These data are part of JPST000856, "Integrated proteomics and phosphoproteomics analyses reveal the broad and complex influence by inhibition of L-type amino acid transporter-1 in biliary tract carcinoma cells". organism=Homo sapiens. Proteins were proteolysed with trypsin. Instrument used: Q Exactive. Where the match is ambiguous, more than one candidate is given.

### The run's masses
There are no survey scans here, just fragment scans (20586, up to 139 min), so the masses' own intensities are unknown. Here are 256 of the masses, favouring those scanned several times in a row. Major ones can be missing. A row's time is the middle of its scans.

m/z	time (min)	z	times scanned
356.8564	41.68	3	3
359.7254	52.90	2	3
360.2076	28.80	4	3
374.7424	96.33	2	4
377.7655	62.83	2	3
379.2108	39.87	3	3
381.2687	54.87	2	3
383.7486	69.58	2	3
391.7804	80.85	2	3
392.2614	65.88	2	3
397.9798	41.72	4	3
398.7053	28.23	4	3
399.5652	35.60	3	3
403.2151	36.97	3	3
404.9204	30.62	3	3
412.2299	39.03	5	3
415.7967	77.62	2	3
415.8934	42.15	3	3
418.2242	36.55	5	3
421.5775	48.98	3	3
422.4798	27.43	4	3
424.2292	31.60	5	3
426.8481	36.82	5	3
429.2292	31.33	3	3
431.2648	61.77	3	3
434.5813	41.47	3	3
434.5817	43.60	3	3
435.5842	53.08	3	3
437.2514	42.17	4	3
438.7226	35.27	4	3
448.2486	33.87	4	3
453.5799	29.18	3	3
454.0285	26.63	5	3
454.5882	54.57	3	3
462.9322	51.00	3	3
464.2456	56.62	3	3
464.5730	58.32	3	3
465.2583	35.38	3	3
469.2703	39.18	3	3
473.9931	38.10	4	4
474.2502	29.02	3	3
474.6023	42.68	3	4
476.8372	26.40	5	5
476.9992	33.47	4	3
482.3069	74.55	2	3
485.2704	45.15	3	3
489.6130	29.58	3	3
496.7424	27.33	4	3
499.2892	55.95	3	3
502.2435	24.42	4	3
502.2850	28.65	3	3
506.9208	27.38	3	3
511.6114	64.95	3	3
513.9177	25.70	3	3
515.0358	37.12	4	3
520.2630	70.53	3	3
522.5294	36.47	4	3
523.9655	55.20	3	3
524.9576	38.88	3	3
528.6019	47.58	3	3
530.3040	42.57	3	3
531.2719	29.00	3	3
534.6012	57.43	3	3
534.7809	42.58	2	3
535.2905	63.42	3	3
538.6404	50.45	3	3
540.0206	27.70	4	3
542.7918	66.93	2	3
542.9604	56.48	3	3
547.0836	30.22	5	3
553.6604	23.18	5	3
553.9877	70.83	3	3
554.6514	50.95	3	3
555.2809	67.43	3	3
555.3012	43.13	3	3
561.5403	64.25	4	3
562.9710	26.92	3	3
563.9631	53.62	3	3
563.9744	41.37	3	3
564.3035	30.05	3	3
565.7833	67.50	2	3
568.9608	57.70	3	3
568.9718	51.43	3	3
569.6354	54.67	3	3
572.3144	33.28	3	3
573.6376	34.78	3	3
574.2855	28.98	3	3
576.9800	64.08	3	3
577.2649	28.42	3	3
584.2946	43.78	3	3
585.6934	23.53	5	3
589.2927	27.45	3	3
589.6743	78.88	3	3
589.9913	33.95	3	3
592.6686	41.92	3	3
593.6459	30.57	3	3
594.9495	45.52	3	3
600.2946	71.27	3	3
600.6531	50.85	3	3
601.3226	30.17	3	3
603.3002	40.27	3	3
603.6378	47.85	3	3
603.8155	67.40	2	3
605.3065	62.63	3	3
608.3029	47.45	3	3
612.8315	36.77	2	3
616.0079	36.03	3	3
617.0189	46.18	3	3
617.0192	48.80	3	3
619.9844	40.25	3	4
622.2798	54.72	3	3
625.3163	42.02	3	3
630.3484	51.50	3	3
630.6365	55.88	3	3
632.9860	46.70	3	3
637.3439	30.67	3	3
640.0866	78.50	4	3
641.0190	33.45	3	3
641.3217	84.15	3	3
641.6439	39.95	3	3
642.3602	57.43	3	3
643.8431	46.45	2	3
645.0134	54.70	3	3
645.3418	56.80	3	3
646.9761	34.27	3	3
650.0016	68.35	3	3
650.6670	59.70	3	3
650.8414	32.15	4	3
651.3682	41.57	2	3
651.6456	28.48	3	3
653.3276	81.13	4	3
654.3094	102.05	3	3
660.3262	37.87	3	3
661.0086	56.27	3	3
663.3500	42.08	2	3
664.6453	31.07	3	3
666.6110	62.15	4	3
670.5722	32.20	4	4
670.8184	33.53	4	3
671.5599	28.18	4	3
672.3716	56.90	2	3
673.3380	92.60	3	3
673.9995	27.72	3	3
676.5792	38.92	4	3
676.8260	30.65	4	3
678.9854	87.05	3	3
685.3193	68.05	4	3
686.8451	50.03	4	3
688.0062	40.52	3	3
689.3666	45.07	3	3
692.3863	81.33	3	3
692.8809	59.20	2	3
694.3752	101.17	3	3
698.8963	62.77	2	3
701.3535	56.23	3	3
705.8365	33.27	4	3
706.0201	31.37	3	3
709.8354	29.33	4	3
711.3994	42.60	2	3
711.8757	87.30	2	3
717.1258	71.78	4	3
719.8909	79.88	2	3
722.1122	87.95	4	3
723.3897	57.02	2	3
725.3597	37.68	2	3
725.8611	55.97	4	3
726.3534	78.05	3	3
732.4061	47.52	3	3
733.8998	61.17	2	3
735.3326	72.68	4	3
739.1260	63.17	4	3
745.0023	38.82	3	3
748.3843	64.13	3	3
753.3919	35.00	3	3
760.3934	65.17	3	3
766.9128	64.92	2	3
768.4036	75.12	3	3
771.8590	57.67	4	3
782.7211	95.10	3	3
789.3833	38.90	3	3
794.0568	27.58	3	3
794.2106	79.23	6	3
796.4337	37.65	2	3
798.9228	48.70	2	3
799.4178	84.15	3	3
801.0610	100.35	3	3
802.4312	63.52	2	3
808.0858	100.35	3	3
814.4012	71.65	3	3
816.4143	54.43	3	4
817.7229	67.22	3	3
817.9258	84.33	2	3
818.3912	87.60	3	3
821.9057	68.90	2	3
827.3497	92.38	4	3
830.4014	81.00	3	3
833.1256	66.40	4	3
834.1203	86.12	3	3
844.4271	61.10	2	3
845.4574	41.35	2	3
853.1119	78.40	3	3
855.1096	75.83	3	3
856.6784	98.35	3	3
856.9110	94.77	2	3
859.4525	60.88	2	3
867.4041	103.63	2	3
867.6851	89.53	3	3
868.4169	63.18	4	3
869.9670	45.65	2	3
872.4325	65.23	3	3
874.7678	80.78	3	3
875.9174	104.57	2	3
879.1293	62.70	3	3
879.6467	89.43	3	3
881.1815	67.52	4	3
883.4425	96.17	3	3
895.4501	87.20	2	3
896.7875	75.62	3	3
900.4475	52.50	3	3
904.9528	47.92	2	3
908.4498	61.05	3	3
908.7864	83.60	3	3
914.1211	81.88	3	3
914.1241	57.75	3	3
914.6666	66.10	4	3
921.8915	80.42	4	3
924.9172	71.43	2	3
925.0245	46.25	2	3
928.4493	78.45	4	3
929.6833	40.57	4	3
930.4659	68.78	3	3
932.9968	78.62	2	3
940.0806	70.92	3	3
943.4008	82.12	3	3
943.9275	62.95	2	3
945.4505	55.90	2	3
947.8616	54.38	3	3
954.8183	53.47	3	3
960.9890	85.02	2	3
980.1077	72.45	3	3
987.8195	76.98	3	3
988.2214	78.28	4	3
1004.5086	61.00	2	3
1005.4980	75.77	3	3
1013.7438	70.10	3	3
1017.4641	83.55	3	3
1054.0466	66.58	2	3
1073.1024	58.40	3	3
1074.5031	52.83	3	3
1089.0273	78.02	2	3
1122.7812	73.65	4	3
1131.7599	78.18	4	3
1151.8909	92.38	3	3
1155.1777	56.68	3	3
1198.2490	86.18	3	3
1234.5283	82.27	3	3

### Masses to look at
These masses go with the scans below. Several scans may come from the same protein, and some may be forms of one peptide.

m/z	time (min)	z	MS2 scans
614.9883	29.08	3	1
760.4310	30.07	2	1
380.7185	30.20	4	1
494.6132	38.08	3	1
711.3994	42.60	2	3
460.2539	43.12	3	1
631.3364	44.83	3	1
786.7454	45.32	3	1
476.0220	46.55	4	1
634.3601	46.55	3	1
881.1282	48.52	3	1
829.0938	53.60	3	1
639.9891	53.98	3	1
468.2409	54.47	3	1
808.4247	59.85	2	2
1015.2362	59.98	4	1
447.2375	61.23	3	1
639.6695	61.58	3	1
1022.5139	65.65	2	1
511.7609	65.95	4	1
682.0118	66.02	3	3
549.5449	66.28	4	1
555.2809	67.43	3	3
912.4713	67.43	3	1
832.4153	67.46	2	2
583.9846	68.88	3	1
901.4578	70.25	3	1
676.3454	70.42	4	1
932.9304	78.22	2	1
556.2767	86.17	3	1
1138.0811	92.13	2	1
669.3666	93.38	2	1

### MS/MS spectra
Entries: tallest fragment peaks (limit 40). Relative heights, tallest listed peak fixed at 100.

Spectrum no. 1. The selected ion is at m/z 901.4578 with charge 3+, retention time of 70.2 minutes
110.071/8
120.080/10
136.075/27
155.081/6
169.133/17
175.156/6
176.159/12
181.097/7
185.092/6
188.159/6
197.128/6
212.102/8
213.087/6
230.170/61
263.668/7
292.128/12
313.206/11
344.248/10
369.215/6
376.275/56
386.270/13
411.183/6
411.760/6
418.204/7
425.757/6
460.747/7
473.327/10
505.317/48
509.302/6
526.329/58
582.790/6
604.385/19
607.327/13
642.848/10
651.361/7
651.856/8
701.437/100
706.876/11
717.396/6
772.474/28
Best candidate: [TMT6plex]-RAS[Phospho]PNLFSEAQYQEAPVEK[TMT6plex] (very strong, 99%)
Protein: Centrosomal P4.1-associated protein (CPAP, Q9HC77)
Fragment matches: 120.08 = imm. F; 136.08 = imm. Y; 169.13 = int(PV-CO); 197.13 = int(PV); 212.10 = int(PN); 230.17 = cleaved tag; 263.67 = b3-H3PO4++; 292.13 = int(QY); 369.22 = b5-H3PO4++; 376.28 = y1; 386.27 = b1; 418.20 = b5++; 425.76 = b6-H3PO4++; 505.32 = y2; 526.33 = b3-H3PO4; 582.79 = b8-H2O++; 604.39 = y3; 607.33 = b9-H3PO4++; 642.85 = b10-H3PO4++; 701.44 = y4; 706.88 = b11-H3PO4++; 772.47 = y5

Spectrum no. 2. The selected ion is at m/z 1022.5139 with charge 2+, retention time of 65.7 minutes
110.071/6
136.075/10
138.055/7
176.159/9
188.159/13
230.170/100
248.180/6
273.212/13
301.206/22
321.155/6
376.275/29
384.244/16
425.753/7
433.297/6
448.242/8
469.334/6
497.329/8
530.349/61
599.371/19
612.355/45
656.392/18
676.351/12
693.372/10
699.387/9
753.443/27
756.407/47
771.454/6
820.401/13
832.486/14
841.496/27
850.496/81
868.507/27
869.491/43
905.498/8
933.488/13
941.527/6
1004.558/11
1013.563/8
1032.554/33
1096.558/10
Best candidate: [TMT6plex]-AM[Oxidation]LDSGIYPPGS[Phospho]PGK[TMT6plex] (very strong, 99%)
Protein: SNARE-associated protein Snapin (SNAPIN, O95295)
Fragment matches: 136.08 = imm. Y; 230.17 = cleaved tag; 273.21 = a1; 301.21 = b1; 376.28 = y1; 384.24 = b2-CH4SO; 425.75 = y7-H3PO4++; 433.30 = y2; 448.24 = b2; 497.33 = b3-CH4SO; 530.35 = y3; 599.37 = y4-H3PO4; 612.36 = b4-CH4SO; 656.39 = y5-H3PO4; 676.35 = b4; 693.37 = y12-H3PO4++; 699.39 = b5-CH4SO; 753.44 = y6-H3PO4; 756.41 = b6-CH4SO; 820.40 = b6; 850.50 = y7-H3PO4; 869.49 = b7-CH4SO; 905.50 = a7; 933.49 = b7; 1013.56 = y8-H3PO4; 1032.55 = b8-CH4SO; 1096.56 = b8

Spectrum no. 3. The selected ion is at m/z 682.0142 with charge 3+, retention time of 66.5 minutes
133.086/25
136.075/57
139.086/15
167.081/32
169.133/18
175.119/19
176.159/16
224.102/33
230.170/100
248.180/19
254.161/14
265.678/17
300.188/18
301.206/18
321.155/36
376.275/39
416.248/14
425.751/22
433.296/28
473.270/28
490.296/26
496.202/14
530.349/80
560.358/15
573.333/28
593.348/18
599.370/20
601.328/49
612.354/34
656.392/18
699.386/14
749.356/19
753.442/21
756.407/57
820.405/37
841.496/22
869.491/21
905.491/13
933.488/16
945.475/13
Same neutral mass as scan 2, in a different charge state. The peaks in common include that scan's b1, b6, b7, y1, y2 and y3.
Best candidate: [TMT6plex]-AM[Oxidation]LDSGIYPPGS[Phospho]PGK[TMT6plex] (very strong, 99%)
Protein: SNARE-associated protein Snapin (SNAPIN, O95295)
Fragment matches: 136.08 = imm. Y; 230.17 = cleaved tag; 265.68 = y3++; 300.19 = y4-H3PO4++; 301.21 = b1; 376.28 = y1; 425.75 = y7-H3PO4++; 433.30 = y2; 530.35 = y3; 599.37 = y4-H3PO4; 612.35 = b4-CH4SO; 656.39 = y5-H3PO4; 699.39 = b5-CH4SO; 753.44 = y6-H3PO4; 756.41 = b6-CH4SO; 820.41 = b6; 869.49 = b7-CH4SO; 905.49 = a7; 933.49 = b7

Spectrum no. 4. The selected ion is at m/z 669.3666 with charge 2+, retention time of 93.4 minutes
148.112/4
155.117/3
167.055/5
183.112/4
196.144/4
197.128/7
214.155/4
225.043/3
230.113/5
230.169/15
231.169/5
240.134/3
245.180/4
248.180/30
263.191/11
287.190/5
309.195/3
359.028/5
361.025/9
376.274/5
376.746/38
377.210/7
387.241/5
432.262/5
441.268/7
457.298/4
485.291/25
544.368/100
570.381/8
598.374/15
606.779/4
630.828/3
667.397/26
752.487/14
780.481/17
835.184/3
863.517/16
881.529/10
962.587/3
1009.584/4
Best candidate: [TMT6plex]-GPTIS[Phospho]LTQIV (strong, 90%) / [TMT6plex]-GPTISLT[Phospho]QIV (very weak, 5%)
Protein: V-type proton ATPase subunit S1 (ATP6AP1, Q15904)
Fragment matches under the best match: 230.17 = cleaved tag; 231.17 = y2; 287.19 = b1; 457.30 = a3; 485.29 = b3; 570.38 = a4; 598.37 = b4; 667.40 = b5-H3PO4; 780.48 = b6-H3PO4; 881.53 = b7-H3PO4; 1009.58 = b8-H3PO4

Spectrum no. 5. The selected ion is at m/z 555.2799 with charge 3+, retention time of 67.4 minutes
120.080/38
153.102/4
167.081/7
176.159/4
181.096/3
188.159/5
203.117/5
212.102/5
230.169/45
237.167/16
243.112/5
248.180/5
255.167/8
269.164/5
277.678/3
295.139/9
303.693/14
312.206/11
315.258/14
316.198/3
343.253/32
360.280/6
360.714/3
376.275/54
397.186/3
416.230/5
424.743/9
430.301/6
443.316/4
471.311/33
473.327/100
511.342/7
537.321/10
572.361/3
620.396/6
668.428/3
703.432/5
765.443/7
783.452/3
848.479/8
Best candidate: [TMT6plex]-LQT[Phospho]PNT[Phospho]FPK[TMT6plex] (very strong, 99%)
Protein: Nucleolar and coiled-body phosphoprotein 1 (NOLC1, Q14978)
Fragment matches: 120.08 = imm. F; 212.10 = int(PN); 230.17 = cleaved tag; 237.17 = y2++; 315.26 = a1; 343.25 = b1; 376.28 = y1; 443.32 = a2; 471.31 = b2; 473.33 = y2; 620.40 = y3; 703.43 = y4-H3PO4; 765.44 = b5-H3PO4

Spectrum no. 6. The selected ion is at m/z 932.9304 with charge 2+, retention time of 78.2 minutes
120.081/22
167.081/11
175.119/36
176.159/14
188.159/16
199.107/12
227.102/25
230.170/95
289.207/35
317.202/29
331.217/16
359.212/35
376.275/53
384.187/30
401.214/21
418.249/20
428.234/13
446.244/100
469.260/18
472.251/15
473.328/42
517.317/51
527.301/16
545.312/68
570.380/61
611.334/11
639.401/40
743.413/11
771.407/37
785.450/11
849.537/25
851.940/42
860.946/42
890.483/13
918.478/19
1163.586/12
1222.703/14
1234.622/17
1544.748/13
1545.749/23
Best candidate: [TMT6plex]-SM[Oxidation]S[Phospho]AAFC[Carbamidomethyl]SLLAPER (strong, 95%)
Protein: Ras and Rab interactor 1 (RIN1, Q13671)
Fragment matches: 120.08 = imm. F; 175.12 = y1; 230.17 = cleaved tag; 289.21 = a1; 317.20 = b1; 384.19 = y3-NH3; 401.21 = y3; 472.25 = y4; 785.45 = y7; 1163.59 = y10; 1234.62 = y11

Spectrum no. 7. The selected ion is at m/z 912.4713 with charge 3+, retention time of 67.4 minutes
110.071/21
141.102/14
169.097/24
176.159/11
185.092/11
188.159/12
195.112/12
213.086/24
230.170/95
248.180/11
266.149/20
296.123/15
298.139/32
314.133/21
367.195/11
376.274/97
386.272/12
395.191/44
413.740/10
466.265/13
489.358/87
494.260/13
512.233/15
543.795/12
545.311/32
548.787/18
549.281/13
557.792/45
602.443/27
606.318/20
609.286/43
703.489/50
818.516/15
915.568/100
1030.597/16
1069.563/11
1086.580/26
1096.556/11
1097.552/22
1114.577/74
Best candidate: [TMT6plex]-RVNSAS[Phospho]SSNPPAEVDPDTILK[TMT6plex] (weak, 55%) / [TMT6plex]-RVNS[Phospho]ASSSNPPAEVDPDTILK[TMT6plex] (very weak, 20%) / [TMT6plex]-RVNSASSS[Phospho]NPPAEVDPDTILK[TMT6plex] (very weak, 15%) / [TMT6plex]-RVNSASS[Phospho]SNPPAEVDPDTILK[TMT6plex] (very weak, 5%)
Protein: Polymerase delta-interacting protein 3 (POLDIP3, Q9BY77)
Fragment matches under the best match: 141.10 = int(PA-CO); 169.10 = int(PA); 185.09 = int(DP-CO); 195.11 = int(PP); 213.09 = int(DP); 230.17 = cleaved tag; 266.15 = int(PPA); 296.12 = int(PDT-H2O); 298.14 = int(PAE); 314.13 = int(PDT); 376.27 = y1; 386.27 = b1; 395.19 = int(PPAE); 413.74 = b6-H3PO4++; 489.36 = y2; 494.26 = int(PPAEV); 512.23 = int(PAEVD); 557.79 = b9-H3PO4++; 602.44 = y3; 606.32 = b10-H3PO4++; 609.29 = int(PPAEVD); 703.49 = y4; 818.52 = y5; 915.57 = y6; 1030.60 = y7; 1114.58 = b9-H3PO4

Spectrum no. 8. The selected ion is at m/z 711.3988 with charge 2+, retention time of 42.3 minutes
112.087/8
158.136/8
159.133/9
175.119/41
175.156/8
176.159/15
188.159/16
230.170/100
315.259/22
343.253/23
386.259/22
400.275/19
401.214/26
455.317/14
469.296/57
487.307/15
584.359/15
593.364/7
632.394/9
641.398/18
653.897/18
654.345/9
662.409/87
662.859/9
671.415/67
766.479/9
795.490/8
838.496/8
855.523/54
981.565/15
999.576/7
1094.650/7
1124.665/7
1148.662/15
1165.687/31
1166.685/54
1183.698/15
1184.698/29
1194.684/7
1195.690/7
Best candidate: [TMT6plex]-LGS[Phospho]PK[TMT6plex]PER (very strong, 99%)
Protein: Zinc finger CCCH domain-containing protein 18 (ZC3H18, Q86VM9)
Fragment matches: 112.09 = imm. R-NH3; 175.12 = y1; 230.17 = cleaved tag; 315.26 = a1; 343.25 = b1; 400.28 = b2; 401.21 = y3; 469.30 = b3-H3PO4; 584.36 = int(K[TMT6plex]PE); 662.41 = prec-H3PO4++; 838.50 = y5-NH3; 855.52 = y5; 981.57 = y7-H3PO4

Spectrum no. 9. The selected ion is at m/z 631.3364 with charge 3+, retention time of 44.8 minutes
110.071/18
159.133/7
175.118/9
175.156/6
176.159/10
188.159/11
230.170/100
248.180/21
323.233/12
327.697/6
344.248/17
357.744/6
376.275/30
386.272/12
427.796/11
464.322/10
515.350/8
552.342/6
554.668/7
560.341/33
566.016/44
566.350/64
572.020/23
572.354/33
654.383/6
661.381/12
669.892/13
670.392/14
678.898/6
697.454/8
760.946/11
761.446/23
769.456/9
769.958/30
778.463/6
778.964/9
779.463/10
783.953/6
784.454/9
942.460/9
Best candidate: [TMT6plex]-RQAS[Phospho]LSQS[Phospho]IRK[TMT6plex] (moderate, 75%) / [TMT6plex]-RQAS[Phospho]LS[Phospho]QSIRK[TMT6plex] (very weak, 10%)
Protein: Inactive rhomboid protein 2 (RHBDF2, Q6PJF5)
Fragment matches under the best match: 230.17 = cleaved tag; 323.23 = y3++; 327.70 = b4-H3PO4++; 357.74 = y4-H3PO4++; 376.28 = y1; 386.27 = b1; 515.35 = y2-NH3; 654.38 = b4-H3PO4

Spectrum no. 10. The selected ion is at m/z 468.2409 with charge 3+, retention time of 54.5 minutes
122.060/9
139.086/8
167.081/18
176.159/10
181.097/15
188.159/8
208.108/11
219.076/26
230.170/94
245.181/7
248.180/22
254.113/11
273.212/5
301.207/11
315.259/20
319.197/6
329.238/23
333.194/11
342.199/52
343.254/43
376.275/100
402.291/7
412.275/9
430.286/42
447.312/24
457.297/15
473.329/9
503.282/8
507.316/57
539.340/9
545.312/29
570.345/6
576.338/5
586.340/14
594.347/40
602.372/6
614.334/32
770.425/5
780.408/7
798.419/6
Best candidate: [TMT6plex]-LSDS[Phospho]PSMK[TMT6plex] (very strong, 98%)
Protein: Polymerase delta-interacting protein 3 (POLDIP3, Q9BY77)
Fragment matches: 230.17 = cleaved tag; 315.26 = a1; 343.25 = b1; 376.28 = y1; 402.29 = a2; 412.28 = b2-H2O; 430.29 = b2; 507.32 = y2; 545.31 = b3; 576.34 = y3-H2O; 594.35 = y3; 614.33 = b4-H3PO4; 798.42 = b6-H3PO4

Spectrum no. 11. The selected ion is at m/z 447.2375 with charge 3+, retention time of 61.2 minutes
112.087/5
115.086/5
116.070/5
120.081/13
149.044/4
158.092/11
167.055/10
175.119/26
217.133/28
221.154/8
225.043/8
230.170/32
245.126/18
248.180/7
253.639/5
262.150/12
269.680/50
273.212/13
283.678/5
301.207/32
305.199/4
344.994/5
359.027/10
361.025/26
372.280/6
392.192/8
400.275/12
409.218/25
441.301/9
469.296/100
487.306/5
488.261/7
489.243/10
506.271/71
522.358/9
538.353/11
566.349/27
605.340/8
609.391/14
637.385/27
Best candidate: [TMT6plex]-AVS[Phospho]PAVPFSR (very strong, 99%)
Protein: Protein capicua homolog (CIC, Q96RK0)
Fragment matches: 112.09 = imm. R-NH3; 120.08 = imm. F; 158.09 = y1-NH3; 175.12 = y1; 230.17 = cleaved tag; 245.13 = y2-NH3; 253.64 = y4++; 262.15 = y2; 273.21 = a1; 301.21 = b1; 372.28 = a2; 392.19 = y3-NH3; 400.28 = b2; 409.22 = y3; 469.30 = b3-H3PO4; 488.26 = y4-H2O; 489.24 = y4-NH3; 506.27 = y4; 566.35 = b4-H3PO4; 605.34 = y5; 637.39 = b5-H3PO4

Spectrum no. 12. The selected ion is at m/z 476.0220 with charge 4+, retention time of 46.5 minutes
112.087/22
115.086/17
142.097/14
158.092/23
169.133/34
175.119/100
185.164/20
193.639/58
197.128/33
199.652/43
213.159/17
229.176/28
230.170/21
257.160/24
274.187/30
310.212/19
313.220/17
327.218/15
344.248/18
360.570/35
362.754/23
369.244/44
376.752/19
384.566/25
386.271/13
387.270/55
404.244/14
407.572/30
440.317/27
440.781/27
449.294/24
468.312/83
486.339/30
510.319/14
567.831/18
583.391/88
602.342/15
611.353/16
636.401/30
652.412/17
Best candidate: [TMT6plex]-RVPAVQRDS[Phospho]PVIVR (very strong, 99%)
Protein: Protein capicua homolog (CIC, Q96RK0)
Fragment matches: 112.09 = imm. R-NH3; 158.09 = y1-NH3; 169.13 = int(VP-CO); 175.12 = y1; 185.16 = int(VI-CO); 193.64 = b1++; 197.13 = int(VP); 213.16 = int(VI); 230.17 = cleaved tag; 257.16 = y2-NH3; 274.19 = y2; 310.21 = int(PVI); 327.22 = b4++; 376.75 = b5++; 384.57 = b8+++; 386.27 = b1; 387.27 = y3; 440.78 = b6++; 468.31 = b2-NH3; 486.34 = y4; 510.32 = b7-NH3++; 567.83 = b8-NH3++; 583.39 = y5; 611.35 = y11-H3PO4++; 636.40 = b4-NH3; 652.41 = y6-H3PO4

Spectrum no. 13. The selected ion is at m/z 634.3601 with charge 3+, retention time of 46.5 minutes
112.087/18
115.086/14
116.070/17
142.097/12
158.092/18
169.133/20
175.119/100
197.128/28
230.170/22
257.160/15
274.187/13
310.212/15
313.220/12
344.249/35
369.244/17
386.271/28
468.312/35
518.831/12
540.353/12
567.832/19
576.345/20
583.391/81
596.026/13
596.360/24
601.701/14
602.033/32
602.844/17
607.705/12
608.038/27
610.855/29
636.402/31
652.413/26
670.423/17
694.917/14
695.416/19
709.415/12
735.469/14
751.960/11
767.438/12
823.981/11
Same neutral mass as scan 12, in a different charge state and at about the same time. Recurring here: scan 12's b1, y1, y2 and y5.
Best candidate: [TMT6plex]-RVPAVQRDS[Phospho]PVIVR (strong, 90%)
Protein: Protein capicua homolog (CIC, Q96RK0)
Fragment matches: 112.09 = imm. R-NH3; 158.09 = y1-NH3; 169.13 = int(VP-CO); 175.12 = y1; 197.13 = int(VP); 230.17 = cleaved tag; 257.16 = y2-NH3; 274.19 = y2; 310.21 = int(PVI); 386.27 = b1; 468.31 = b2-NH3; 518.83 = b7++; 567.83 = b8-NH3++; 576.35 = b8++; 583.39 = y5; 601.70 = prec-H3PO4+++; 610.86 = b9-H3PO4++; 636.40 = b4-NH3; 652.41 = y6-H3PO4; 709.42 = y13-H3PO4++; 735.47 = b5-NH3; 767.44 = y7-H3PO4

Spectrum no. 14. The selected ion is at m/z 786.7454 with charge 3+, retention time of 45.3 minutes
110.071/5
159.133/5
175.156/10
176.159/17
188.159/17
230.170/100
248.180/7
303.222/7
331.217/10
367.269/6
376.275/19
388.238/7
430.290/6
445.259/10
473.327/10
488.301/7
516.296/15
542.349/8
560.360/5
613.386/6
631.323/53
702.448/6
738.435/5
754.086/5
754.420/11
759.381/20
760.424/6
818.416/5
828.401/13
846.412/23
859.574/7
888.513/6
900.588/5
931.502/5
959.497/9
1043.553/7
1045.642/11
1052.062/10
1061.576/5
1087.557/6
Best candidate: [TMT6plex]-TGGADQSLQQGEGS[Phospho]K[TMT6plex]K[TMT6plex] (very strong, 99%)
Protein: Signal recognition particle 19 kDa protein (SRP19, P09132)
Fragment matches: 230.17 = cleaved tag; 303.22 = a1; 331.22 = b1; 367.27 = y2++; 376.28 = y1; 388.24 = b2; 430.29 = y4-H3PO4++; 445.26 = b3; 488.30 = a4; 516.30 = b4; 631.32 = b5; 754.09 = prec-H3PO4+++; 754.42 = prec-H3PO4+++ isotope; 759.38 = b6; 818.42 = a7; 828.40 = b7-H2O; 846.41 = b7; 859.57 = y4-H3PO4; 931.50 = a8; 959.50 = b8; 1045.64 = y6-H3PO4; 1087.56 = b9

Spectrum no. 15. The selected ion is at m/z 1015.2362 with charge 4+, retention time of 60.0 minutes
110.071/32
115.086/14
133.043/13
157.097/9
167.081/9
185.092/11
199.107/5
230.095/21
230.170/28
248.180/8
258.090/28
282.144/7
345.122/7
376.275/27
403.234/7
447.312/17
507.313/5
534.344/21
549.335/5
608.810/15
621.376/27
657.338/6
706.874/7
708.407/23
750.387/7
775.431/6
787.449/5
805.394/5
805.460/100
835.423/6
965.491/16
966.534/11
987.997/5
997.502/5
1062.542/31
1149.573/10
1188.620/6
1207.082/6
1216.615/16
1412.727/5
Best candidate: [TMT6plex]-YRPENTPEPVSTS[Phospho]VSHYGAEPTTVSPC[Carbamidomethyl]PSSSAK[TMT6plex] (weak, 60%) / [TMT6plex]-YRPENTPEPVST[Phospho]SVSHYGAEPTTVSPC[Carbamidomethyl]PSSSAK[TMT6plex] (very weak, 25%) / [TMT6plex]-YRPENTPEPVSTSVS[Phospho]HYGAEPTTVSPC[Carbamidomethyl]PSSSAK[TMT6plex] (very weak, 5%)
Protein: Tyrosine-protein kinase Yes (YES1, P07947)
Fragment matches under the best match: 110.07 = imm. H; 133.04 = imm. C(cam); 157.10 = int(SP-CO); 167.08 = int(SP-H2O); 185.09 = int(SP); 199.11 = int(TP); 230.10 = int(PC[Carbamidomethyl]-CO); 230.17 = cleaved tag; 258.09 = int(PC[Carbamidomethyl]); 345.12 = int(SPC[Carbamidomethyl]); 376.28 = y1; 403.23 = y6++; 447.31 = y2; 534.34 = y3; 549.34 = b2; 608.81 = b8++; 621.38 = y4; 657.34 = b9++; 706.87 = b10++; 708.41 = y5; 750.39 = b11++; 775.43 = b4; 787.45 = y6-H2O; 805.46 = y6; 835.42 = b13-H3PO4++; 965.49 = y7; 1062.54 = y8; 1149.57 = y9; 1188.62 = a8; 1207.08 = b20-H3PO4++; 1216.62 = b8; 1412.73 = b10

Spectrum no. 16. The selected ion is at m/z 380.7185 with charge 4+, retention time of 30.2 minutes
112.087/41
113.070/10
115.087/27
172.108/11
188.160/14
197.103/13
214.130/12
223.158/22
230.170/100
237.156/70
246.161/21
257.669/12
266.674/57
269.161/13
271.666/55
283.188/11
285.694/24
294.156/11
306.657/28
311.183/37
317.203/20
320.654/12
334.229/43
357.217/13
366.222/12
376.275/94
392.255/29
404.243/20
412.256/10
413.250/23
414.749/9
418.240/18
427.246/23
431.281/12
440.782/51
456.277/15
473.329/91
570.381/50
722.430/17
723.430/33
Best candidate: [TMT6plex]-SRS[Phospho]PGRPPK[TMT6plex] (very strong, 99%)
Protein: Delta(14)-sterol reductase LBR (LBR, Q14739)
Fragment matches: 112.09 = imm. R-NH3; 214.13 = int(GR); 230.17 = cleaved tag; 237.16 = b2++; 271.67 = b3-H3PO4++; 285.69 = y3++; 311.18 = int(PGR); 317.20 = b1; 320.65 = b3++; 376.28 = y1; 392.26 = y5++; 440.78 = y6++; 456.28 = b2-NH3; 473.33 = y2; 570.38 = y3

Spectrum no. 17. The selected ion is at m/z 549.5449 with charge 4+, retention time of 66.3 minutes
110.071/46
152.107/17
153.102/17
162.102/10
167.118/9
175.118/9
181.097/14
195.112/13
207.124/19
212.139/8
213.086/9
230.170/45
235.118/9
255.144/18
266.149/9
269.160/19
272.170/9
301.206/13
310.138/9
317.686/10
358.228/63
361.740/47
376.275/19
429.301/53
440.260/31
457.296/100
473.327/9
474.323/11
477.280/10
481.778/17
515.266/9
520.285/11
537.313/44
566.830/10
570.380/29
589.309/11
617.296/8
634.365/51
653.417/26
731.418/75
Best candidate: [TMT6plex]-AGVLT[Phospho]PPDLGPHPPPPAPR (very strong, 99%)
Protein: Protein capicua homolog (CIC, Q96RK0)
Fragment matches: 110.07 = imm. H; 167.12 = int(PP-CO); 175.12 = y1; 195.11 = int(PP); 207.12 = int(PH-CO); 213.09 = int(PD); 230.17 = cleaved tag; 235.12 = int(PH); 255.14 = y2-NH3; 266.15 = int(PPA); 269.16 = y5++; 272.17 = y2; 301.21 = b1; 310.14 = int(PPD); 317.69 = y6++; 358.23 = b2; 429.30 = a3; 440.26 = y4; 457.30 = b3; 520.29 = y5-NH3; 537.31 = y5; 570.38 = b4; 634.37 = y6; 653.42 = b5-H3PO4; 731.42 = y7

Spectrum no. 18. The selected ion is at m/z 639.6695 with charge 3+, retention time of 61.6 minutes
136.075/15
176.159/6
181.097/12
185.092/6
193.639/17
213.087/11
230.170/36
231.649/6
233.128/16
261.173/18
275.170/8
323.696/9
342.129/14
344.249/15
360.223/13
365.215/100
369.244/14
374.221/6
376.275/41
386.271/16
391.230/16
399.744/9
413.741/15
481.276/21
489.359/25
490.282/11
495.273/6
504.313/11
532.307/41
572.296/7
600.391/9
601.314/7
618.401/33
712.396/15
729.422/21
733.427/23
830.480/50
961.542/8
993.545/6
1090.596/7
Best candidate: [TMT6plex]-RYPT[Phospho]PYPDELK[TMT6plex] (very strong, 99%)
Protein: Erbin (ERBIN, Q96RT1)
Fragment matches: 136.08 = imm. Y; 185.09 = int(PD-CO); 193.64 = b1++; 213.09 = int(PD); 230.17 = cleaved tag; 275.17 = b2++; 323.70 = b3++; 342.13 = int(PDE); 365.22 = b4-H3PO4++; 376.28 = y1; 386.27 = b1; 413.74 = b5-H3PO4++; 489.36 = y2; 495.27 = b6-H3PO4++; 532.31 = b2-NH3; 600.39 = y3-H2O; 601.31 = b8-H3PO4++; 618.40 = y3; 729.42 = b4-H3PO4; 733.43 = y4; 830.48 = y5; 993.55 = y6; 1090.60 = y7

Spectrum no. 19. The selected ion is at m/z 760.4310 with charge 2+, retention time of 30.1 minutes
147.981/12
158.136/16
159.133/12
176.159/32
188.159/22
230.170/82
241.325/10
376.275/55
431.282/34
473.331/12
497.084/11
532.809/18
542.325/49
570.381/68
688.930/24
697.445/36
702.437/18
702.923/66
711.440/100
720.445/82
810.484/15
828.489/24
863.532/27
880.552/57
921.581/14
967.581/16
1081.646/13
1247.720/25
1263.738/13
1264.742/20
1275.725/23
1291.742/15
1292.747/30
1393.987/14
The same neutral mass as scan 16, at another charge and at about the same time. Shared peaks include that scan's y1, y2 and y3.
Best candidate: [TMT6plex]-SRS[Phospho]PGRPPK[TMT6plex] (weak, 50%) / [TMT6plex]-S[Phospho]RSPGRPPK[TMT6plex] (weak, 45%)
Protein: Delta(14)-sterol reductase LBR (LBR, Q14739)
Fragment matches under the best match: 230.17 = cleaved tag; 376.28 = y1; 473.33 = y2; 542.33 = b3-H3PO4; 570.38 = y3; 711.44 = prec-H3PO4++; 863.53 = y6-NH3; 880.55 = y6

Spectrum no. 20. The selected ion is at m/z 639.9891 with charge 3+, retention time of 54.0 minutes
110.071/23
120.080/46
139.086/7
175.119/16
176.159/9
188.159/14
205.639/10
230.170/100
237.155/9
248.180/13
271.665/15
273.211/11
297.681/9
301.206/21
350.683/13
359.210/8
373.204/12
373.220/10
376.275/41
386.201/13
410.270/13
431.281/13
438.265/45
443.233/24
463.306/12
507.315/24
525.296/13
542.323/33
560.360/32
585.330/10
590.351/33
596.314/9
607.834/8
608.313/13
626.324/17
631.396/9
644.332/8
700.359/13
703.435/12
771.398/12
Best candidate: [TMT6plex]-SRS[Phospho]PPTSELM[Oxidation]MK[TMT6plex] (strong, 85%)
Protein: Centrosomal P4.1-associated protein (CPAP, Q9HC77)
Fragment matches: 230.17 = cleaved tag; 237.16 = b2++; 271.67 = b3-H3PO4++; 376.28 = y1; 507.32 = y2; 542.32 = b3-H3PO4; 590.35 = y3-CH4SO; 703.44 = y4-CH4SO

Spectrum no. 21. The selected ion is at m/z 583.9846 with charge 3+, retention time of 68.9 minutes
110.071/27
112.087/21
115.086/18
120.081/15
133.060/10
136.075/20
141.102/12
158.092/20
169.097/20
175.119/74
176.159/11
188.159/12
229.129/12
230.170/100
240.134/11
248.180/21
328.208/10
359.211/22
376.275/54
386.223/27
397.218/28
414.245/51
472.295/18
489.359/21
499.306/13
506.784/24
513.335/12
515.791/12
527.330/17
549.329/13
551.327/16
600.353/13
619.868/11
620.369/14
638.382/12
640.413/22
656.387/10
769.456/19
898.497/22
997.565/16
Best candidate: [TMT6plex]-SS[Phospho]IRVEEIIPAAR (weak, 55%) / [TMT6plex]-S[Phospho]SIRVEEIIPAAR (weak, 45%)
Protein: Ubiquitin carboxyl-terminal hydrolase 24 (USP24, Q9UPU5)
Fragment matches under the best match: 112.09 = imm. R-NH3; 141.10 = int(PA-CO); 158.09 = y1-NH3; 169.10 = int(PA); 175.12 = y1; 229.13 = y2-NH3; 230.17 = cleaved tag; 240.13 = int(PAA); 328.21 = b4-H3PO4++; 386.22 = b2-H3PO4; 397.22 = y4-NH3; 414.25 = y4; 499.31 = b3-H3PO4; 506.78 = b7-H3PO4++; 527.33 = y5; 551.33 = prec-H3PO4+++; 619.87 = b9-H3PO4++; 620.37 = b9-H3PO4++ isotope; 640.41 = y6; 769.46 = y7; 898.50 = y8; 997.57 = y9

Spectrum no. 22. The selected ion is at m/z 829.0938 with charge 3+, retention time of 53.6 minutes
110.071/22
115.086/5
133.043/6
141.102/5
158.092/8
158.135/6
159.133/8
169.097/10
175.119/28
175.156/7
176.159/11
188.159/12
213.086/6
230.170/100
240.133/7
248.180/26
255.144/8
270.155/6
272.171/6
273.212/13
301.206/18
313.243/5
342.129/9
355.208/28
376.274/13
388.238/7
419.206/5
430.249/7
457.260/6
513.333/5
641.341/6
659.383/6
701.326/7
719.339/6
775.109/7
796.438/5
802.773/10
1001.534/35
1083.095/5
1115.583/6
Best candidate: [TMT6plex]-ASSEDT[Phospho]LNK[TMT6plex]PGSTAASGVVR (moderate, 70%) / [TMT6plex]-ASS[Phospho]EDTLNK[TMT6plex]PGSTAASGVVR (very weak, 20%)
Protein: Cytospin-B (SPECC1, Q5M775)
Fragment matches under the best match: 158.09 = y1-NH3; 175.12 = y1; 230.17 = cleaved tag; 273.21 = a1; 301.21 = b1; 388.24 = b2; 457.26 = b3-H2O; 659.38 = y7; 701.33 = b5-H2O; 719.34 = b5; 796.44 = prec-H3PO4+++; 1001.53 = y11

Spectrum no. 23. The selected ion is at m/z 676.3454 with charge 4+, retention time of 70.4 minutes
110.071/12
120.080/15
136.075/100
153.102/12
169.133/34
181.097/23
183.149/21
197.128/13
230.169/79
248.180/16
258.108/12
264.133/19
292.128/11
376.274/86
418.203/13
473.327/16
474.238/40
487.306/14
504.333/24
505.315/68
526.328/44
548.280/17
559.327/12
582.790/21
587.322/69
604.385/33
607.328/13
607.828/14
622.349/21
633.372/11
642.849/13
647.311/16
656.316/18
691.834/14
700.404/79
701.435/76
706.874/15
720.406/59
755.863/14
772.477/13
Same neutral mass as scan 1, in a different charge state and at about the same time. Recurring here: that scan's b5++, y1, y2, y3, y4 and y5.
Best candidate: [TMT6plex]-RAS[Phospho]PNLFSEAQYQEAPVEK[TMT6plex] (very strong, 98%)
Protein: Centrosomal P4.1-associated protein (CPAP, Q9HC77)
Fragment matches: 120.08 = imm. F; 136.08 = imm. Y; 169.13 = int(PV-CO); 197.13 = int(PV); 230.17 = cleaved tag; 258.11 = int(QE); 264.13 = int(QY-CO); 292.13 = int(QY); 376.27 = y1; 418.20 = b5++; 487.31 = y2-H2O; 505.32 = y2; 526.33 = b3-H3PO4; 548.28 = b7++; 582.79 = b8-H2O++; 604.39 = y3; 607.33 = b9-H3PO4++; 607.83 = b9-H3PO4++ isotope; 642.85 = b10-H3PO4++; 647.31 = b9-H2O++; 656.32 = b9++; 691.83 = b10++; 701.44 = y4; 706.87 = b11-H3PO4++; 755.86 = b11++; 772.48 = y5

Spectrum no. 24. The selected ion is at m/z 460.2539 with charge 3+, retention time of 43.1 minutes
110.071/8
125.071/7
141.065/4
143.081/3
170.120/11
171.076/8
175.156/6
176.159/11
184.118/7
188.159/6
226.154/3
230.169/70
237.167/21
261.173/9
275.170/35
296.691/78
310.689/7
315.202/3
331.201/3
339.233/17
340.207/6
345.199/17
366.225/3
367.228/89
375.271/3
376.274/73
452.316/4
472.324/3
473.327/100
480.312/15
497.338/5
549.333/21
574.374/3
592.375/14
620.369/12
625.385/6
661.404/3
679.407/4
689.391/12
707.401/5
Best candidate: [TMT6plex]-HLS[Phospho]ASTPK[TMT6plex] (very strong, 99%)
Protein: Protein capicua homolog (CIC, Q96RK0)
Fragment matches: 110.07 = imm. H; 184.12 = b1++; 230.17 = cleaved tag; 237.17 = y2++; 275.17 = b3-H3PO4++; 310.69 = b4-H3PO4++; 339.23 = a1; 367.23 = b1; 376.27 = y1; 452.32 = a2; 473.33 = y2; 480.31 = b2; 549.33 = b3-H3PO4; 574.37 = y3; 620.37 = b4-H3PO4; 661.40 = y4; 707.40 = b5-H3PO4

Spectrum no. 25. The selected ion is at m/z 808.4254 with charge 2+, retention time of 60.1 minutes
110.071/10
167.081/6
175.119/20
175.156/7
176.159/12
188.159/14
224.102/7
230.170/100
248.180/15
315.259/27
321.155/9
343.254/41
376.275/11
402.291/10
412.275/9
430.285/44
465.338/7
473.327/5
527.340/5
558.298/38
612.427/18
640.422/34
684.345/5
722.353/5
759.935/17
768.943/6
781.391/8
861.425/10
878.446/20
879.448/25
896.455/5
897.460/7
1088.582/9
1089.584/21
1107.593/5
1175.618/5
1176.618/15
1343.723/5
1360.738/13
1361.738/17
Best candidate: [TMT6plex]-LSPLPPGS[Phospho]PGSAAR (very strong, 99%)
Protein: Zinc finger protein AEBP2 (AEBP2, Q6ZN18)
Fragment matches: 175.12 = y1; 230.17 = cleaved tag; 315.26 = a1; 343.25 = b1; 402.29 = a2; 412.28 = b2-H2O; 430.29 = b2; 527.34 = b3; 558.30 = y6; 612.43 = a4; 640.42 = b4; 684.35 = y8-H3PO4; 781.39 = y9-H3PO4; 878.45 = y10-H3PO4; 1088.58 = y12-H3PO4; 1175.62 = y13-H3PO4

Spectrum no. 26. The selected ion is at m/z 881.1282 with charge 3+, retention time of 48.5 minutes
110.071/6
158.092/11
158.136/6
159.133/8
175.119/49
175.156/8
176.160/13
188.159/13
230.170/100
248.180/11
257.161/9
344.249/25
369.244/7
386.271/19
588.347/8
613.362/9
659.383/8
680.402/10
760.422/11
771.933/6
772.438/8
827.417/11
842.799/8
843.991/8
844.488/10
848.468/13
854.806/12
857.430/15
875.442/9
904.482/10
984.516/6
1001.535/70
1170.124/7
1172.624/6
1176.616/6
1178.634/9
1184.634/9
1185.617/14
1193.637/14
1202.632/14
Best candidate: [TMT6plex]-RASS[Phospho]EDTLNK[TMT6plex]PGSTAASGVVR (weak, 45%) / [TMT6plex]-RAS[Phospho]SEDTLNK[TMT6plex]PGSTAASGVVR (weak, 40%) / [TMT6plex]-RASSEDT[Phospho]LNK[TMT6plex]PGSTAASGVVR (very weak, 10%)
Protein: Cytospin-B (SPECC1, Q5M775)
Fragment matches under the best match: 158.09 = y1-NH3; 175.12 = y1; 230.17 = cleaved tag; 257.16 = y2-NH3; 386.27 = b1; 588.35 = y6; 613.36 = b4-H3PO4; 659.38 = y7; 771.93 = b10-H3PO4++; 772.44 = b10-H3PO4++ isotope; 843.99 = y15++; 844.49 = y15++ isotope; 848.47 = prec-H3PO4+++; 857.43 = b6-H3PO4; 904.48 = y10; 984.52 = y11-NH3; 1001.54 = y11

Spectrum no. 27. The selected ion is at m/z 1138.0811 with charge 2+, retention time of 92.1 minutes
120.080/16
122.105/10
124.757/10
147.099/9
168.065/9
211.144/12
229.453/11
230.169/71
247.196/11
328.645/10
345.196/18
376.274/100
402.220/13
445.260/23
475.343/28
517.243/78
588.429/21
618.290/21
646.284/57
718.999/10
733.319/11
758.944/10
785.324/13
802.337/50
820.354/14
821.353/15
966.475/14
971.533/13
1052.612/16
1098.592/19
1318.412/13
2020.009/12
Best candidate: [TMT6plex]-DGDESS[Phospho]PILTSFELVK[TMT6plex] (strong, 85%) / [TMT6plex]-DGDESSPILTS[Phospho]FELVK[TMT6plex] (very weak, 5%) / [TMT6plex]-DGDESSPILT[Phospho]SFELVK[TMT6plex] (very weak, 5%)
Protein: Phosphatidylinositol 3-kinase catalytic subunit type 3 (PIK3C3, Q8NEB9)
Fragment matches under the best match: 120.08 = imm. F; 211.14 = int(PI); 230.17 = cleaved tag; 345.20 = b1; 376.27 = y1; 402.22 = b2; 475.34 = y2; 517.24 = b3; 588.43 = y3; 618.29 = a4; 646.28 = b4; 733.32 = b5; 802.34 = b6-H3PO4; 1052.61 = y7

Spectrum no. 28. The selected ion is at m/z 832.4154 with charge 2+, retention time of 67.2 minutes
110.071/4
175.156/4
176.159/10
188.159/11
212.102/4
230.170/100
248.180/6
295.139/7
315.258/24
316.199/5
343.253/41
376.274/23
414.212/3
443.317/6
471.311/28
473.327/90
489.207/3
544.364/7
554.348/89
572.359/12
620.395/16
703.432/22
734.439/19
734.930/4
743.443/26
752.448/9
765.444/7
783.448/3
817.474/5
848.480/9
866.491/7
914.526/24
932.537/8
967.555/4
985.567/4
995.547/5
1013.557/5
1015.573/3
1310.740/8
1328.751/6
The same neutral mass as scan 5, at another charge and at about the same time. The peaks in common include scan 5's b1, b2, y1, y2 and y3.
Best candidate: [TMT6plex]-LQT[Phospho]PNT[Phospho]FPK[TMT6plex] (very strong, 99%)
Protein: Nucleolar and coiled-body phosphoprotein 1 (NOLC1, Q14978)
Fragment matches: 212.10 = int(PN); 230.17 = cleaved tag; 315.26 = a1; 343.25 = b1; 376.27 = y1; 443.32 = a2; 471.31 = b2; 473.33 = y2; 554.35 = b3-H3PO4; 620.40 = y3; 703.43 = y4-H3PO4; 765.44 = b5-H3PO4; 817.47 = y5-H3PO4; 914.53 = y6-H3PO4

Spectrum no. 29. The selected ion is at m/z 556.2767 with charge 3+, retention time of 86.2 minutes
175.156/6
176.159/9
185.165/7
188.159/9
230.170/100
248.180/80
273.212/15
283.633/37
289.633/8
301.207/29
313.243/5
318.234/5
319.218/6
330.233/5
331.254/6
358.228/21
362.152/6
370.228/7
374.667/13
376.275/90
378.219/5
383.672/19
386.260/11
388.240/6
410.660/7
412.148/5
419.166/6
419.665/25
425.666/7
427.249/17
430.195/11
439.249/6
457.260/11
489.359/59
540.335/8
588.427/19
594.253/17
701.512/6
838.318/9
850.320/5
Best candidate: unidentified

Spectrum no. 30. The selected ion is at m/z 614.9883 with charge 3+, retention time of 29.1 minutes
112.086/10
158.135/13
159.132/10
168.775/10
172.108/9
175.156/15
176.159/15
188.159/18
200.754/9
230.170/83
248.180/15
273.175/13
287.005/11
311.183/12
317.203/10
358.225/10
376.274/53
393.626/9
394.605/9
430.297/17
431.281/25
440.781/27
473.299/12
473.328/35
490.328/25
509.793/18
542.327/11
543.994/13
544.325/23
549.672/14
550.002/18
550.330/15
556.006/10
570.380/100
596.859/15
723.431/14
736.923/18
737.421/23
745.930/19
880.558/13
Against scan 16, the neutral mass is about 323.10 Da heavier. Recurring here: scan 16's b1, y1, y2, y3 and y6++.
Best candidate: [TMT6plex]-SRS[Phospho]RS[Phospho]PGRPPK[TMT6plex] (very strong, 98%)
Protein: Delta(14)-sterol reductase LBR (LBR, Q14739)
Fragment matches: 112.09 = imm. R-NH3; 230.17 = cleaved tag; 311.18 = int(PGR); 317.20 = b1; 376.27 = y1; 440.78 = y6++; 473.30 = b2; 473.33 = y2; 542.33 = b3-H3PO4; 570.38 = y3; 880.56 = y6

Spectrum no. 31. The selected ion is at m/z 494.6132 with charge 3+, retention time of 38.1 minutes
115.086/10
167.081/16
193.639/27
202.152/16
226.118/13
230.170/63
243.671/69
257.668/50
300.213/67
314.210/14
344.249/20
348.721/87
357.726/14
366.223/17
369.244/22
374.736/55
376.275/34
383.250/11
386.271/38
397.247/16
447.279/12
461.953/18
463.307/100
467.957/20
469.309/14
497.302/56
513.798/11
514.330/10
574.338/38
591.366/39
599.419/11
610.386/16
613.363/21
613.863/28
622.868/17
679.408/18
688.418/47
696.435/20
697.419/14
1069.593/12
Best candidate: [TMT6plex]-RQLS[Phospho]PQSK[TMT6plex] (very strong, 99%)
Protein: Zinc finger CCCH domain-containing protein 18 (ZC3H18, Q86VM9)
Fragment matches: 193.64 = b1++; 226.12 = int(PQ); 230.17 = cleaved tag; 257.67 = b2++; 314.21 = b3++; 348.72 = b4-H3PO4++; 376.28 = y1; 386.27 = b1; 397.25 = b5-H3PO4++; 461.95 = prec-H3PO4+++; 463.31 = y2; 497.30 = b2-NH3; 514.33 = b2; 574.34 = y3-NH3; 591.37 = y3; 599.42 = a3; 610.39 = b3-NH3; 688.42 = y4; 696.44 = b4-H3PO4

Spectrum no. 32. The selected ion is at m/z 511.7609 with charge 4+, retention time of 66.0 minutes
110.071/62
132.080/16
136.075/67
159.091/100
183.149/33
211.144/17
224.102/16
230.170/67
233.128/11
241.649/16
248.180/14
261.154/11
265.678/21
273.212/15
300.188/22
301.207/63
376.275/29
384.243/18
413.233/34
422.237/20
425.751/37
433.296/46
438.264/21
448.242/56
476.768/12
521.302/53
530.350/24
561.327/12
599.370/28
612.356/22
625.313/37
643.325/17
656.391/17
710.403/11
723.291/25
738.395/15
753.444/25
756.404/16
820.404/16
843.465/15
Same neutral mass as scan 2, in a different charge state and at about the same time. Recurring here: that scan's b1, b2, b6, y1, y2 and y3.
Best candidate: [TMT6plex]-AM[Oxidation]LDSGIYPPGS[Phospho]PGK[TMT6plex] (very strong, 99%)
Protein: SNARE-associated protein Snapin (SNAPIN, O95295)
Fragment matches: 136.08 = imm. Y; 230.17 = cleaved tag; 265.68 = y3++; 273.21 = a1; 300.19 = y4-H3PO4++; 301.21 = b1; 376.28 = y1; 384.24 = b2-CH4SO; 425.75 = y7-H3PO4++; 433.30 = y2; 448.24 = b2; 530.35 = y3; 561.33 = b3; 599.37 = y4-H3PO4; 612.36 = b4-CH4SO; 656.39 = y5-H3PO4; 753.44 = y6-H3PO4; 756.40 = b6-CH4SO; 820.40 = b6

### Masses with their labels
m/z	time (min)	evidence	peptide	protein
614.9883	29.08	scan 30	[TMT6plex]-SRS[Phospho]RS[Phospho]PGRPPK[TMT6plex]	LBR
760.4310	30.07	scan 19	[TMT6plex]-SRS[Phospho]PGRPPK[TMT6plex] (site uncertain)	LBR
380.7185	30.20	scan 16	[TMT6plex]-SRS[Phospho]PGRPPK[TMT6plex]	LBR
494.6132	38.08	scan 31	[TMT6plex]-RQLS[Phospho]PQSK[TMT6plex]	ZC3H18
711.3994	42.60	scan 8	[TMT6plex]-LGS[Phospho]PK[TMT6plex]PER	ZC3H18
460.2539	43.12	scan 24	[TMT6plex]-HLS[Phospho]ASTPK[TMT6plex]	CIC
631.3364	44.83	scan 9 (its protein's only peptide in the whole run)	[TMT6plex]-RQAS[Phospho]LSQS[Phospho]IRK[TMT6plex] (site uncertain)	RHBDF2 (rests on one peptide)
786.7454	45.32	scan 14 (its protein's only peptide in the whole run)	[TMT6plex]-TGGADQSLQQGEGS[Phospho]K[TMT6plex]K[TMT6plex]	SRP19 (rests on one peptide)
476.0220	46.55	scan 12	[TMT6plex]-RVPAVQRDS[Phospho]PVIVR	CIC
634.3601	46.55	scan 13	[TMT6plex]-RVPAVQRDS[Phospho]PVIVR	CIC
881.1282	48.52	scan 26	[TMT6plex]-RASS[Phospho]EDTLNK[TMT6plex]PGSTAASGVVR (site uncertain)	SPECC1
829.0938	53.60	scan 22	[TMT6plex]-ASSEDT[Phospho]LNK[TMT6plex]PGSTAASGVVR (site uncertain)	SPECC1
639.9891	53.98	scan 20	[TMT6plex]-SRS[Phospho]PPTSELM[Oxidation]MK[TMT6plex]	CPAP
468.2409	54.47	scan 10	[TMT6plex]-LSDS[Phospho]PSMK[TMT6plex]	POLDIP3
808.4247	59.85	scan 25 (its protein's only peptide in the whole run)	[TMT6plex]-LSPLPPGS[Phospho]PGSAAR	AEBP2 (rests on one peptide)
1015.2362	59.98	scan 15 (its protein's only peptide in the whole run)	[TMT6plex]-YRPENTPEPVSTS[Phospho]VSHYGAEPTTVSPC[Carbamidomethyl]PSSSAK[TMT6plex] (site uncertain)	YES1 (rests on one peptide)
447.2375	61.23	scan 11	[TMT6plex]-AVS[Phospho]PAVPFSR	CIC
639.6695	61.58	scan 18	[TMT6plex]-RYPT[Phospho]PYPDELK[TMT6plex]	ERBIN
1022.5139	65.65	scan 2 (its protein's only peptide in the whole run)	[TMT6plex]-AM[Oxidation]LDSGIYPPGS[Phospho]PGK[TMT6plex]	SNAPIN (rests on one peptide)
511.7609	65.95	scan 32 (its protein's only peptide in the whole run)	[TMT6plex]-AM[Oxidation]LDSGIYPPGS[Phospho]PGK[TMT6plex]	SNAPIN (rests on one peptide)
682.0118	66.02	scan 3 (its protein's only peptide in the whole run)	[TMT6plex]-AM[Oxidation]LDSGIYPPGS[Phospho]PGK[TMT6plex]	SNAPIN (rests on one peptide)
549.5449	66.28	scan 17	[TMT6plex]-AGVLT[Phospho]PPDLGPHPPPPAPR	CIC
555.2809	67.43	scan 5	[TMT6plex]-LQT[Phospho]PNT[Phospho]FPK[TMT6plex]	NOLC1
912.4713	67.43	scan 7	[TMT6plex]-RVNSAS[Phospho]SSNPPAEVDPDTILK[TMT6plex] (site uncertain)	POLDIP3
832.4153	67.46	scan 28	[TMT6plex]-LQT[Phospho]PNT[Phospho]FPK[TMT6plex]	NOLC1
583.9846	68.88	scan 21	[TMT6plex]-SS[Phospho]IRVEEIIPAAR (site uncertain)	USP24
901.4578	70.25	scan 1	[TMT6plex]-RAS[Phospho]PNLFSEAQYQEAPVEK[TMT6plex]	CPAP
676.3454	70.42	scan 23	[TMT6plex]-RAS[Phospho]PNLFSEAQYQEAPVEK[TMT6plex]	CPAP
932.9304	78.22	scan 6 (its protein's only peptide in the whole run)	[TMT6plex]-SM[Oxidation]S[Phospho]AAFC[Carbamidomethyl]SLLAPER	RIN1 (rests on one peptide)
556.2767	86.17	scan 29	unknown	-
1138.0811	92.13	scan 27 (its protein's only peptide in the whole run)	[TMT6plex]-DGDESS[Phospho]PILTSFELVK[TMT6plex] (site uncertain)	PIK3C3 (rests on one peptide)
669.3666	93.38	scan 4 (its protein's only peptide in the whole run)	[TMT6plex]-GPTIS[Phospho]LTQIV (site uncertain)	ATP6AP1 (rests on one peptide)

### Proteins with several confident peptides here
- Scans 1, 20 and 23: 2 peptides of Centrosomal P4.1-associated protein (CPAP, Q9HC77). These scans cover residues 258-276 and 857-868 of its 1338 residues.
- Scans 7 and 10: 2 peptides of Polymerase delta-interacting protein 3 (POLDIP3, Q9BY77). These scans cover residues 365-372 and 380-400 of its 421 residues.
- Scans 8 and 31: 2 peptides of Zinc finger CCCH domain-containing protein 18 (ZC3H18, Q86VM9). These scans cover residues 866-873 and 890-897 of its 953 residues.
- Scans 11, 12, 13, 17 and 24: 4 peptides of Protein capicua homolog (CIC, Q96RK0). These scans cover residues 662-688, 766-775 and 801-814 of its 2517 residues.
- Scans 16, 19 and 30: 2 peptides of Delta(14)-sterol reductase LBR (LBR, Q14739). These scans cover residues 82-92 of its 615 residues.
- Scans 22 and 26: 2 peptides of Cytospin-B (SPECC1, Q5M775). These scans cover residues 52-72 of its 1068 residues.